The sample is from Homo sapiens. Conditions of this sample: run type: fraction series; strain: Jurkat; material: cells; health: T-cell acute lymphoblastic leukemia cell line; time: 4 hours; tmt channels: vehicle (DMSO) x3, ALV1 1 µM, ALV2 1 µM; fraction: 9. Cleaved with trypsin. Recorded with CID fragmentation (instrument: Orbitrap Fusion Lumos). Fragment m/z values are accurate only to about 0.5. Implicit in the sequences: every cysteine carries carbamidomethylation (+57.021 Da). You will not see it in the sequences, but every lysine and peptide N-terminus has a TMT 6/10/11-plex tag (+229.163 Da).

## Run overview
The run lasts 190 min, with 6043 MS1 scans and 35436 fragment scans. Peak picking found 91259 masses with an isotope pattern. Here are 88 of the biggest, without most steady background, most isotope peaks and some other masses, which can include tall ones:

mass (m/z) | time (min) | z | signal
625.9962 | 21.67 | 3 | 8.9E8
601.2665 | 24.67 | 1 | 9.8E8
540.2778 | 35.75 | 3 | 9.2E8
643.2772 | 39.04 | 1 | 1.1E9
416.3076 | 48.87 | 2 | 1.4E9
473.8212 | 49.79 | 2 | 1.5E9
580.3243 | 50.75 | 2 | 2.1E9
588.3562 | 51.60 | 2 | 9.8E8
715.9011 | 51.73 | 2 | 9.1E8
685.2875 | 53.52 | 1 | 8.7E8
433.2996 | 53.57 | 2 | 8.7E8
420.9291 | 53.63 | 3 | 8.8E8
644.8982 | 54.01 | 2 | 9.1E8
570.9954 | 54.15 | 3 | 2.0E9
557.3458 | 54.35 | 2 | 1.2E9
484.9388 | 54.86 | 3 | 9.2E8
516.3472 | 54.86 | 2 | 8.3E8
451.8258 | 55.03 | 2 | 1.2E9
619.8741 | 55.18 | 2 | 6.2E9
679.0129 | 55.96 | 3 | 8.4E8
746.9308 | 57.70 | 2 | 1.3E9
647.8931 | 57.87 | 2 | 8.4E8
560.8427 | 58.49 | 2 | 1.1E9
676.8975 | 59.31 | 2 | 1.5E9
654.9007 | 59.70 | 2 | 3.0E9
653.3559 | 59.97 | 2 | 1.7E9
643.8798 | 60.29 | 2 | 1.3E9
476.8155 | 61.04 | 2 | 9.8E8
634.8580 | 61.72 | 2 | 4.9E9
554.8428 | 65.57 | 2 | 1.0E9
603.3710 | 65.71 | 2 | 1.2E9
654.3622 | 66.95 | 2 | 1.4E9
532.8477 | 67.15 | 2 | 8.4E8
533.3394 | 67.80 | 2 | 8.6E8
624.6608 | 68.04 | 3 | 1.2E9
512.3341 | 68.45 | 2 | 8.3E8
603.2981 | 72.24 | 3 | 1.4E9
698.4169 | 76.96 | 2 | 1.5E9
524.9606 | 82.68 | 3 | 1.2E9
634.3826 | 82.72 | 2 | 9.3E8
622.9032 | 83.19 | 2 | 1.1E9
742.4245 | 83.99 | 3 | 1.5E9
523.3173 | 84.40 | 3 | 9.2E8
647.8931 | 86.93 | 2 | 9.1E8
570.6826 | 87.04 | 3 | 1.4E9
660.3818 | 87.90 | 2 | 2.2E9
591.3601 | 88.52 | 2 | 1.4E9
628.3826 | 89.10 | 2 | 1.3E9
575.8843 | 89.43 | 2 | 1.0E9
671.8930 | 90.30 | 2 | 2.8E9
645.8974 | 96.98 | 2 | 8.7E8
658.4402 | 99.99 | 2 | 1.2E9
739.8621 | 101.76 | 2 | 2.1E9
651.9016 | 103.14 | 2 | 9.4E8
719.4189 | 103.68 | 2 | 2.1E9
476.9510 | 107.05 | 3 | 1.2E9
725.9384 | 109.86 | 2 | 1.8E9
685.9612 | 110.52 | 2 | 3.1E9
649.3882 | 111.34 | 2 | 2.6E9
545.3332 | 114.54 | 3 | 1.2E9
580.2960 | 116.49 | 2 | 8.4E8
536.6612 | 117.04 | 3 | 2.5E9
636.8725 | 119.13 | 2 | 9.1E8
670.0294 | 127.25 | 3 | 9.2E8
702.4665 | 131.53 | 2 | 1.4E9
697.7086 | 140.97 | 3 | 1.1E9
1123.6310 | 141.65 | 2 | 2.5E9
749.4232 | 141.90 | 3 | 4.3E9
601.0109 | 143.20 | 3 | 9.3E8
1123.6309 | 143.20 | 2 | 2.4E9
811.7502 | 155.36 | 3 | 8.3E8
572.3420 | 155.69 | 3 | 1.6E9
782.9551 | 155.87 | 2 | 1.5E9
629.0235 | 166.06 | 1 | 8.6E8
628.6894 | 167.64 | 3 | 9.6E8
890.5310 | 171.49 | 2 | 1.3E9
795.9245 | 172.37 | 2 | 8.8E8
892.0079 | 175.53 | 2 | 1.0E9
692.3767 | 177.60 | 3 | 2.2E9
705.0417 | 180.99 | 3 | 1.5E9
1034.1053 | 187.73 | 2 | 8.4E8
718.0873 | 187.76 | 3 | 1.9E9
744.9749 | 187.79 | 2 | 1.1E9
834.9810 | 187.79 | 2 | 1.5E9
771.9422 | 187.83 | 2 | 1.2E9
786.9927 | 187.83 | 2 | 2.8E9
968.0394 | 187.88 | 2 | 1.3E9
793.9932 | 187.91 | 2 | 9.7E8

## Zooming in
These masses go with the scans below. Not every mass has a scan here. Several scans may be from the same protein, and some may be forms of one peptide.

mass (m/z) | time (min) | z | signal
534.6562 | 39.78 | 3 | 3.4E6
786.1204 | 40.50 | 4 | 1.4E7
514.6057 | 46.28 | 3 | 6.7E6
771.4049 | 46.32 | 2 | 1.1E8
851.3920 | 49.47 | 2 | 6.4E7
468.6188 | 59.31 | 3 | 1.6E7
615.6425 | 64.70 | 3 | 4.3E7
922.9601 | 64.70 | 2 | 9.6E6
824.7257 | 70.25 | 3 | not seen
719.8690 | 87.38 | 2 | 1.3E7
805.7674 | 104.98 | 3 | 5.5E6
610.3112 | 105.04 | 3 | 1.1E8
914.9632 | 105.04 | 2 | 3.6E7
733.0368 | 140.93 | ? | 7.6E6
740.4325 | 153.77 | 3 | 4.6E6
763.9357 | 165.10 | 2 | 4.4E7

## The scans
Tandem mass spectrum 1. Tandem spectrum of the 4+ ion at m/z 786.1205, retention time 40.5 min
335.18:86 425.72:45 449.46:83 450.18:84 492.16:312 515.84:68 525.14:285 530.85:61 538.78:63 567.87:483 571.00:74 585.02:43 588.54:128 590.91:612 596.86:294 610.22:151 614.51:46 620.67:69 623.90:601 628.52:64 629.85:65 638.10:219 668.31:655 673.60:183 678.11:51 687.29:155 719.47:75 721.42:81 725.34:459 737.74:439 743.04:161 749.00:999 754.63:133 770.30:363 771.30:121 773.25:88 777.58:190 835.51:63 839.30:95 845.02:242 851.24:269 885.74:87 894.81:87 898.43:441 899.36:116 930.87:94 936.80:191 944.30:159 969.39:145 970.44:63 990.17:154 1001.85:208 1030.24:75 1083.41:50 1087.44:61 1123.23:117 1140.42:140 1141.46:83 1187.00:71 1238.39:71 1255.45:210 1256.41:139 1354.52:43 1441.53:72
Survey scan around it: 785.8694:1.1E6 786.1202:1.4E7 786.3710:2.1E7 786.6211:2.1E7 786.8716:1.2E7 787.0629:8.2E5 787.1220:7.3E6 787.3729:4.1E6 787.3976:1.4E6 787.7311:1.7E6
Annotated peaks: 335.18 [y(2)] | 450.18 [y(3)] | 610.22 [y(4)] | 770.30 [y(5)] | 898.43 [y(6)] | 969.39 [y(7)] | 1083.41 [y(8)] | 1140.42 [y(9)] | 571.00 [y(9)++] | 1255.45 [y(10)] | 628.52 [y(10)++] | 1354.52 [y(11)] | 678.11 [y(11)++] | 1441.53 [y(12)] | 721.42 [y(12)++] | 538.78 [b(9)++] | 588.54 [b(10)++] | 638.10 [b(11)++] | 673.60 [b(12)++] | 737.74 [b(13)++] | 492.16 [b(13)+++] | 525.14 [b(14)+++] | 851.24 [b(15)++] | 567.87 [b(15)+++] | 894.81 [b(16)++] | 596.86 [b(16)+++] | 944.30 [b(17)++] | 629.85 [b(17)+++] | 1001.85 [b(18)++] | 668.31 [b(18)+++] | 1030.24 [b(19)++] | 687.29 [b(19)+++] | 1087.44 [b(20)++] | 725.34 [b(20)+++] | 749.00 [b(21)+++] | 1187.00 [b(22)++] | 845.02 [b(23)+++] | 936.80 [b(25)+++] | 990.17 [b(26)+++] | 1238.39 [y(10)-NH3] | 885.74 [b(16)-H2O++] | 771.30 [y(5) 13C] | 899.36 [y(6) 13C] | 970.44 [y(7) 13C] | 1141.46 [y(9) 13C] | 1256.41 [y(10) 13C]
Putative peptide: GREPGGVGHVVAQVQSVDGNAQCCDCR
Chance of being right: 99%
Runners-up: n/a

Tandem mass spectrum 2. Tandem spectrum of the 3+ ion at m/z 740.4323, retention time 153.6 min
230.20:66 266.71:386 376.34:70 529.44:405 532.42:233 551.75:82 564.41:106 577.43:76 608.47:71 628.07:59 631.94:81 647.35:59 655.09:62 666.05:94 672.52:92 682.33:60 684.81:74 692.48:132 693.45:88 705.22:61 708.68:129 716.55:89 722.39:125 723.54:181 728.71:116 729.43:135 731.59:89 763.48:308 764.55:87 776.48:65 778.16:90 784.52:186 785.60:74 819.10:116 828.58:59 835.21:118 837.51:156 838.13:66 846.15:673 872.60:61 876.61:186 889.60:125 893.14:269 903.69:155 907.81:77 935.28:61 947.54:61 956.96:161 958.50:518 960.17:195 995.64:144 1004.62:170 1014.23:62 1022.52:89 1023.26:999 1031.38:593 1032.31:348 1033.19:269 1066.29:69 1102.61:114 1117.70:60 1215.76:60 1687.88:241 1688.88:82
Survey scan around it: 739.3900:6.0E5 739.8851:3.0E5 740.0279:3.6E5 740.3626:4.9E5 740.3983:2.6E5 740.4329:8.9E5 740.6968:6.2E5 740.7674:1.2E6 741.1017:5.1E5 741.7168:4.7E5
Annotated peaks: 532.42 [y(2)] | 266.71 [y(2)++] | 647.35 [y(3)] | 776.48 [y(4)] | 889.60 [y(5)] | 1102.61 [y(7)] | 551.75 [y(7)++] | 1215.76 [y(8)] | 608.47 [y(8)++] | 672.52 [y(9)++] | 729.43 [y(10)++] | 846.15 [y(12)++] | 564.41 [y(12)+++] | 903.69 [y(13)++] | 960.17 [y(14)++] | 529.44 [b(3)] | 692.48 [b(4)] | 763.48 [b(5)] | 876.61 [b(6)] | 1004.62 [b(7)] | 1117.70 [b(8)] | 666.05 [b(10)++] | 722.39 [b(11)++] | 1687.88 [b(13)] | 1023.26 [b(14)++] | 872.60 [y(5)-NH3] | 778.16 [b(12)-H2O++] | 1014.23 [b(14)-H2O++] | 1688.88 [b(13) 13C]
Putative peptide: ALDYALQINVIEDKR
Chance of being right: 99%
Runners-up: n/a

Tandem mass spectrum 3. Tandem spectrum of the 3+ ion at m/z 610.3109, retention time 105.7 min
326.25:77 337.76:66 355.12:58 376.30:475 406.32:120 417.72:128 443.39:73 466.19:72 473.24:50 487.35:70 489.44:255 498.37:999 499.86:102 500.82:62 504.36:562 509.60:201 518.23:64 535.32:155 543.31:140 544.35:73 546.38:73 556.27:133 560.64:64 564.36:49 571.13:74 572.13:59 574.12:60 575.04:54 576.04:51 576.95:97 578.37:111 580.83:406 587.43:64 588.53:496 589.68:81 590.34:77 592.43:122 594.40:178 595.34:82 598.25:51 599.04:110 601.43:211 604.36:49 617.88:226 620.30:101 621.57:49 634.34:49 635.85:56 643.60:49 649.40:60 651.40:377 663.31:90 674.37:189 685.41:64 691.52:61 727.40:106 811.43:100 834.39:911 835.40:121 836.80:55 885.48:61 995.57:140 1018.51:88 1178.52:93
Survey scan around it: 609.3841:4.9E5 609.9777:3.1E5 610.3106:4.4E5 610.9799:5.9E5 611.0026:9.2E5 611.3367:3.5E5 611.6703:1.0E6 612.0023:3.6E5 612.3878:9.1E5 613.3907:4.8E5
Annotated peaks: 376.30 [y(1)] | 504.36 [y(2)] | 651.40 [y(3)] | 326.25 [y(3)++] | 811.43 [y(4)] | 406.32 [y(4)++] | 995.57 [y(6)] | 498.37 [y(6)++] | 578.37 [y(7)++] | 543.31 [b(3)] | 674.37 [b(4)] | 834.39 [b(5)] | 417.72 [b(5)++] | 466.19 [b(6)++] | 1018.51 [b(7)] | 509.60 [b(7)++] | 1178.52 [b(8)] | 663.31 [b(9)++] | 727.40 [b(10)++] | 487.35 [y(2)-NH3] | 634.34 [y(3)-NH3] | 489.44 [y(6)-H2O++] | 580.83 [b(8)-H2O++] | 835.40 [b(5) 13C]
Putative peptide: ALEMCPSCFQK
Chance of being right: 99%
Runners-up: n/a

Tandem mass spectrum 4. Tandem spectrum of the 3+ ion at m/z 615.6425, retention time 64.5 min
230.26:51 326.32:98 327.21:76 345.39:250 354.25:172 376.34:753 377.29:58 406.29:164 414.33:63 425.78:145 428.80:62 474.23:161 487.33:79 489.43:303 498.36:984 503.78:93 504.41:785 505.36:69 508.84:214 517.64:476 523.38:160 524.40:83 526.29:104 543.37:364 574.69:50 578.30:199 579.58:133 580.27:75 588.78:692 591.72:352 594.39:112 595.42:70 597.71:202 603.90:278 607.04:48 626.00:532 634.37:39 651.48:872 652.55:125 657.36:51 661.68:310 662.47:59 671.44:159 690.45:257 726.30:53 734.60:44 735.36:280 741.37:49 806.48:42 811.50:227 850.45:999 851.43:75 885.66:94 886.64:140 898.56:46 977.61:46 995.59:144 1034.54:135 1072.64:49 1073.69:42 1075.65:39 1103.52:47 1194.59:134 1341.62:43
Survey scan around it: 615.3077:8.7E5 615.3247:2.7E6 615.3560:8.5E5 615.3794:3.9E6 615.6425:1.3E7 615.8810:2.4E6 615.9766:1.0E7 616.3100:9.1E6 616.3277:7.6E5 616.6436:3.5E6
Against scan 3, this peptide measures about 15.99 Da heavier. Shared peaks include that scan's y(2), y(3), y(3)++, y(4), y(4)++, y(6), y(6)++ and y(7)++. Shifted by that mass, divided by the ion's charge: that scan's b(4) to 690.45, b(5) to 850.45, b(5)++ to 425.78, b(6)++ to 474.23, b(7) to 1034.54.
Annotated peaks: 376.34 [y(1)] | 504.41 [y(2)] | 651.48 [y(3)] | 326.32 [y(3)++] | 811.50 [y(4)] | 406.29 [y(4)++] | 898.56 [y(5)] | 995.59 [y(6)] | 498.36 [y(6)++] | 578.30 [y(7)++] | 414.33 [b(2)] | 543.37 [b(3)] | 690.45 [b(4)] | 850.45 [b(5)] | 425.78 [b(5)++] | 474.23 [b(6)++] | 1034.54 [b(7)] | 517.64 [b(7)++] | 1194.59 [b(8)] | 597.71 [b(8)++] | 1341.62 [b(9)] | 671.44 [b(9)++] | 735.36 [b(10)++] | 487.33 [y(2)-NH3] | 634.37 [y(3)-NH3] | 977.61 [y(6)-H2O] | 489.43 [y(6)-H2O++] | 508.84 [b(7)-H2O++] | 588.78 [b(8)-H2O++] | 726.30 [b(10)-H2O++] | 377.29 [y(1) 13C] | 505.36 [y(2) 13C] | 652.55 [y(3) 13C] | 851.43 [b(5) 13C]
Putative peptide: ALEM[+15.9949]CPSCFQK
Chance of being right: 99%
Runners-up: n/a

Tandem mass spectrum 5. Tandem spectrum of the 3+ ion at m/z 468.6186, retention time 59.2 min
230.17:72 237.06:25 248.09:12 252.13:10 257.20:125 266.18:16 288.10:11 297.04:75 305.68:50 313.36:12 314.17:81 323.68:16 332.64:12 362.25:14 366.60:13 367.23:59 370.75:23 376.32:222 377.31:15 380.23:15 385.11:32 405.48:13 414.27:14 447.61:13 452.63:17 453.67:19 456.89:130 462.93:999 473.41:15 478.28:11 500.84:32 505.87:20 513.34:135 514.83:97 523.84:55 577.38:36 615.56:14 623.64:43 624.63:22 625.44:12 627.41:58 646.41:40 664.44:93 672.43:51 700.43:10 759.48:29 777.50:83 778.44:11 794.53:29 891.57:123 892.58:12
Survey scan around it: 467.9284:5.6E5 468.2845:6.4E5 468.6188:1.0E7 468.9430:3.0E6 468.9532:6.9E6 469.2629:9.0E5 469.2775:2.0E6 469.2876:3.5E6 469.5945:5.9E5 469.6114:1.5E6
Annotated peaks: 376.32 [y(1)] | 513.34 [y(2)] | 257.20 [y(2)++] | 627.41 [y(3)] | 314.17 [y(3)++] | 370.75 [y(4)++] | 577.38 [b(3)] | 664.44 [b(4)] | 777.50 [b(5)] | 891.57 [b(6)] | 646.41 [b(4)-H2O] | 759.48 [b(5)-H2O] | 462.93 [precursor-H2O+++] | 778.44 [b(5) 13C] | 892.58 [b(6) 13C]
Putative peptide: FTVSLNHK
Chance of being right: 99%
Runners-up: n/a

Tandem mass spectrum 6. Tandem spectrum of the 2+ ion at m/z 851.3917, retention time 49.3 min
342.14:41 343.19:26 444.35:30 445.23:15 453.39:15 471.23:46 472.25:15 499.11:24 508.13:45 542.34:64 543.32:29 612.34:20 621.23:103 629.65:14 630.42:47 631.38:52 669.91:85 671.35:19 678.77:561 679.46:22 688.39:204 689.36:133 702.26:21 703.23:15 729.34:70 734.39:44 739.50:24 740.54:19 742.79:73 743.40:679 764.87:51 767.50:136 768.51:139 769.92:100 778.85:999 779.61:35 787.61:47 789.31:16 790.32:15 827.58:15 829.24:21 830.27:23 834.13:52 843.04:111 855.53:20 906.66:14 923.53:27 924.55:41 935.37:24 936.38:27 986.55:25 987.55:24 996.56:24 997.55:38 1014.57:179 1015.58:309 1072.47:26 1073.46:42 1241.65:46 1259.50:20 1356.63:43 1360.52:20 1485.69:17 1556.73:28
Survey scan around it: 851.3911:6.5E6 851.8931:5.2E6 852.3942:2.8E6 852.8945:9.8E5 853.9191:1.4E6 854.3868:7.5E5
Annotated peaks: 688.39 [y(6)] | 935.37 [y(8)] | 1072.47 [y(9)] | 444.35 [b(2)] | 630.42 [b(3)] | 767.50 [b(4)] | 1014.57 [b(6)] | 678.77 [b(9)++] | 778.85 [b(11)++] | 830.27 [y(7)-H2O] | 996.56 [b(6)-H2O] | 739.50 [a(4)] | 986.55 [a(6)]
Putative peptide: LTWHSCPEDEAQ
Chance of being right: 99%
Runners-up: n/a

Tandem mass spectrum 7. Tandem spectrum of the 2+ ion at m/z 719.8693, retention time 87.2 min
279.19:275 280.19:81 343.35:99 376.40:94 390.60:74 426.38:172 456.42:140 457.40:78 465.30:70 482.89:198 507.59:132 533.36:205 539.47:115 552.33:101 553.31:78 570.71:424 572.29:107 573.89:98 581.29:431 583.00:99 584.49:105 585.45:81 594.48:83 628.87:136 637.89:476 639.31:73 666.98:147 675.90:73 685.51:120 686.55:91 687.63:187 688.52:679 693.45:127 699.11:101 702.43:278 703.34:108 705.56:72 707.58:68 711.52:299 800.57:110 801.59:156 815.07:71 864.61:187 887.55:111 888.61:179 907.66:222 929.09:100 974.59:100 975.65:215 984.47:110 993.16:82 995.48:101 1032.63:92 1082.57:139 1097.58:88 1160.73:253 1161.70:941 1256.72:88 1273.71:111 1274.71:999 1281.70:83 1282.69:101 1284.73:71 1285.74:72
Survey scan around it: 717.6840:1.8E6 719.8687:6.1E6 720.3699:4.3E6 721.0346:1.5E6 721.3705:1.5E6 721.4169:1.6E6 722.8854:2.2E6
Annotated peaks: 279.19 [y(2)] | 465.30 [y(4)] | 552.33 [y(5)] | 639.31 [y(6)] | 343.35 [b(1)] | 456.42 [b(2)] | 584.49 [b(4)] | 685.51 [b(5)] | 800.57 [b(6)] | 887.55 [b(7)] | 974.59 [b(8)] | 1160.73 [b(10)] | 1273.71 [b(11)]
Putative peptide: IIGATDSSGELM[+15.9949]
Chance of being right: 90%
Runners-up: n/a

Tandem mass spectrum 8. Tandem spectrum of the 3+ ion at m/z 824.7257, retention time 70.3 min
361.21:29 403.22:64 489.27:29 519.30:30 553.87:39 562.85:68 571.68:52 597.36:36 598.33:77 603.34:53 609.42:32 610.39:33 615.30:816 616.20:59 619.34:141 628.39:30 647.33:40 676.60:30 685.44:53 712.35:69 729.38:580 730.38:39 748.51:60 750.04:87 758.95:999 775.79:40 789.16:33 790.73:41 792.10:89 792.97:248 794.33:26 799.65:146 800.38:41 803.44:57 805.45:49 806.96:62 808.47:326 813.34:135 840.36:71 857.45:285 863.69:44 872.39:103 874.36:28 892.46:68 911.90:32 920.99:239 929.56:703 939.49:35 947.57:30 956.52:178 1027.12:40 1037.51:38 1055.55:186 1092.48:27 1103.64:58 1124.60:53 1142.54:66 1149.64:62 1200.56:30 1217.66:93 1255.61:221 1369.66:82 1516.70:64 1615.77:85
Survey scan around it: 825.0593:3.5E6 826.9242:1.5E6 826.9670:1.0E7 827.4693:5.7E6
Annotated peaks: 403.22 [y(3)] | 615.30 [y(5)] | 729.38 [y(6)] | 857.45 [y(7)] | 956.52 [y(8)] | 1103.64 [y(9)] | 1217.66 [y(10)] | 609.42 [y(10)++] | 647.33 [b(4)] | 748.51 [b(5)] | 805.45 [b(6)] | 892.46 [b(7)] | 1055.55 [b(8)] | 1142.54 [b(9)] | 1255.61 [b(10)] | 628.39 [b(10)++] | 1369.66 [b(11)] | 685.44 [b(11)++] | 1516.70 [b(12)] | 758.95 [b(12)++] | 1615.77 [b(13)] | 808.47 [b(13)++] | 872.39 [b(14)++] | 929.56 [b(15)++] | 1092.48 [b(18)++] | 1149.64 [b(19)++] | 597.36 [y(5)-H2O] | 598.33 [y(5)-NH3] | 712.35 [y(6)-NH3] | 840.36 [y(7)-NH3] | 939.49 [y(8)-NH3] | 1200.56 [y(10)-NH3] | 874.36 [b(7)-H2O] | 1037.51 [b(8)-H2O] | 1124.60 [b(9)-H2O] | 750.04 [b(12)-H2O++] | 799.65 [b(13)-H2O++] | 619.34 [a(4) or b(10)-H2O++] | 616.20 [y(5) 13C]
Putative peptide: QDSSTGSYSINFVQNPN[+0.9840]NNR
Chance of being right: 40%
Runners-up: QDSSTGSYSINFVQNPNN[+0.9840]NR 35%; QDSSTGSYSINFVQNPNNN[+0.9840]R 20%

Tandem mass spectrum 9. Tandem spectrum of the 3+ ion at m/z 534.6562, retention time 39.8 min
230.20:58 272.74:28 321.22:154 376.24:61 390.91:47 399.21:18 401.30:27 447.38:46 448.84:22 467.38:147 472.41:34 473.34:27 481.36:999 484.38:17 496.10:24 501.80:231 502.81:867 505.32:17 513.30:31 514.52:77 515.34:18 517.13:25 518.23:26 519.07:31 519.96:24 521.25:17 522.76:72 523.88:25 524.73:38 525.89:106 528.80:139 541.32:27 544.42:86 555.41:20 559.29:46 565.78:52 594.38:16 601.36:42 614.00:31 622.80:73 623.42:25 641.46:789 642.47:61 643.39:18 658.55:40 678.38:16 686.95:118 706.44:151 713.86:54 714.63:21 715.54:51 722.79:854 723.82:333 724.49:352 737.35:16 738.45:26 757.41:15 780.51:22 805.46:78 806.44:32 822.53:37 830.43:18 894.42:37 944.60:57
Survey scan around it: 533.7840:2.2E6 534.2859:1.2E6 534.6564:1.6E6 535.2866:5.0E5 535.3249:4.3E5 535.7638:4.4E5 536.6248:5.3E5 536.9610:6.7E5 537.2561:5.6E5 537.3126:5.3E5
Annotated peaks: 376.24 [y(1)] | 447.38 [y(2)] | 544.42 [y(3)] | 272.74 [y(3)++] | 641.46 [y(4)] | 321.22 [y(4)++] | 448.84 [y(6)++] | 601.36 [y(9)++] | 658.55 [y(10)++] | 401.30 [b(2)] | 559.29 [b(4)] | 706.44 [b(5)] | 805.46 [b(6)] | 481.36 [b(7)++] | 614.00 [b(10)++] | 623.42 [y(4)-H2O] | 541.32 [b(4)-H2O] | 944.60 [b(7)-NH3] | 528.80 [precursor-H2O+++] | 642.47 [y(4) 13C] | 806.44 [b(6) 13C]
Putative peptide: GNASFVRPPAK
Chance of being right: 99%
Runners-up: n/a

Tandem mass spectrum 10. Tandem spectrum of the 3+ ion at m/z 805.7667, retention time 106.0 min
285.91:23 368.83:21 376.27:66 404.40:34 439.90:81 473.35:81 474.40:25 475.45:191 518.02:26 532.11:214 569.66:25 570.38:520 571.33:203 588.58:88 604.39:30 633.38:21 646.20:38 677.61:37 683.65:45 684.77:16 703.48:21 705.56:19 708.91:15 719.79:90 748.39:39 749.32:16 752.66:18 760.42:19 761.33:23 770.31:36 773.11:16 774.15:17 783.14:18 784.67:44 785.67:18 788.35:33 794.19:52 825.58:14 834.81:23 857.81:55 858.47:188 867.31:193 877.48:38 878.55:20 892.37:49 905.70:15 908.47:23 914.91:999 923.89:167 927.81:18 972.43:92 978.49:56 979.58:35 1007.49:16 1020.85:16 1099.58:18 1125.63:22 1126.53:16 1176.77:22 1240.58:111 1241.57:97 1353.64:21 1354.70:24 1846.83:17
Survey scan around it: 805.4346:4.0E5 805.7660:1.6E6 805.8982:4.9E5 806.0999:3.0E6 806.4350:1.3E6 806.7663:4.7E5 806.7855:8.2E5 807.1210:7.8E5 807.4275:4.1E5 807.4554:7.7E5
Annotated peaks: 376.27 [y(1)] | 473.35 [y(2)] | 633.38 [y(3)] | 748.39 [y(4)] | 877.48 [y(5)] | 978.49 [y(6)] | 1125.63 [y(7)] | 1240.58 [y(8)] | 1353.64 [y(9)] | 677.61 [y(9)++] | 368.83 [b(5)++] | 404.40 [b(6)++] | 878.55 [b(7)] | 439.90 [b(7)++] | 475.45 [b(8)++] | 532.11 [b(9)++] | 588.58 [b(10)++] | 719.79 [b(12)++] | 972.43 [b(16)++] | 867.31 [y(14)-H2O++ or y(14)-NH3++] | 474.40 [y(2) 13C] | 749.32 [y(4) 13C] | 979.58 [y(6) 13C] | 1126.53 [y(7) 13C] | 1241.57 [y(8) 13C]
Putative peptide: VQAHAAAALIN[+0.9840]FTEDCPK
Chance of being right: 95%
Runners-up: n/a

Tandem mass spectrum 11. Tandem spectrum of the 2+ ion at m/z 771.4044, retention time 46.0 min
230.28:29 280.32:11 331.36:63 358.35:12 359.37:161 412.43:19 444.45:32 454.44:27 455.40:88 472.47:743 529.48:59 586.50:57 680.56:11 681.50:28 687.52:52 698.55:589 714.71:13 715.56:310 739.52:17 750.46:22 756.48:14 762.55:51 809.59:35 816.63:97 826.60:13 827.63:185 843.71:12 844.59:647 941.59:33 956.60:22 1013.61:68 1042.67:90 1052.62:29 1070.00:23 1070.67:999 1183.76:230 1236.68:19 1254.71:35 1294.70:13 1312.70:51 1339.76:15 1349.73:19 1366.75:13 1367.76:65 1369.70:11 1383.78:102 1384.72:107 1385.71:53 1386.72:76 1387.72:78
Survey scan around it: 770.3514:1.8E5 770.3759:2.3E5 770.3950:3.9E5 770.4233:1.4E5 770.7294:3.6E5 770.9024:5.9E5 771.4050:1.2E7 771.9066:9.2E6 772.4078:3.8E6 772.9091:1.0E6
Annotated peaks: 698.55 [y(6)] | 827.63 [y(7)] | 956.60 [y(8)] | 1013.61 [y(9)] | 1070.67 [y(10)] | 1183.76 [y(11)] | 359.37 [b(1)] | 529.48 [b(3)] | 586.50 [b(4)] | 715.56 [b(5)] | 844.59 [b(6)] | 941.59 [b(7)] | 1254.71 [b(10)] | 1367.76 [b(11)] | 680.56 [y(6)-H2O] | 681.50 [y(6)-NH3] | 809.59 [y(7)-H2O] | 826.60 [b(6)-H2O] | 331.36 [a(1)] | 444.45 [a(2)] | 687.52 [a(5)] | 816.63 [a(6)] | 1042.67 [a(8)] | 455.40 [y(4)-NH3 or b(2)-NH3] | 472.47 [y(4) or b(2)] | 762.55 [precursor-H2O++]
Putative peptide: ELGGEEPEPSLR
Chance of being right: 99%
Runners-up: n/a

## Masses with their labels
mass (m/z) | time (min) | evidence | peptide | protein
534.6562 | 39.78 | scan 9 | GNASFVRPPAK | PARP12
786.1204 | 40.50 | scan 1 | GREPGGVGHVVAQVQSVDGNAQCCDCR | ACAP1
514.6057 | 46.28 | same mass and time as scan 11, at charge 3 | ELGGEEPEPSLR | ACAP1
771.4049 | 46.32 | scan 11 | ELGGEEPEPSLR | ACAP1
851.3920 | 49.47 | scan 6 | LTWHSCPEDEAQ | CBX3
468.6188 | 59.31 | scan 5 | FTVSLNHK | ACAP1
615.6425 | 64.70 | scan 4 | ALEM[+15.9949]CPSCFQK | TTC1
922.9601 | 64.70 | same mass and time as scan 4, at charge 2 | ALEM[+15.9949]CPSCFQK | TTC1
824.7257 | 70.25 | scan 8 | QDSSTGSYSINFVQNPN[+0.9840]NNR (site uncertain) | TTC1
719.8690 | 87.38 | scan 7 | IIGATDSSGELM[+15.9949] | CBX3 (or a close relative)
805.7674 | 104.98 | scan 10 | VQAHAAAALIN[+0.9840]FTEDCPK | IPO5
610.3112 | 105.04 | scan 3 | ALEMCPSCFQK | TTC1
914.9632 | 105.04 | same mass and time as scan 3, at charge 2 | ALEMCPSCFQK | TTC1
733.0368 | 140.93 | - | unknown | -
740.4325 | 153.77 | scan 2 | ALDYALQINVIEDKR | ACAP1
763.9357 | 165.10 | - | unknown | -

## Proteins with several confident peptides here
- Scans 1, 2, 5 and 11: 4 peptides of Arf-GAP with coiled-coil, ANK repeat and PH domain-containing protein 1 (ACAP1, Q15027). These scans cover residues 83-90, 170-184, 249-260 and 398-424 of its 740 residues.
- Scans 3, 4 and 8: 2 peptides of Tetratricopeptide repeat protein 1 (TTC1, Q99614). These scans cover residues 142-152 and 273-292 of its 292 residues.
- Scans 6 and 7: 2 peptides of Chromobox protein homolog 3 (CBX3, Q13185). These scans cover residues 126-137 and 172-183 of its 183 residues. 1 of the peptides could also come from a close relative.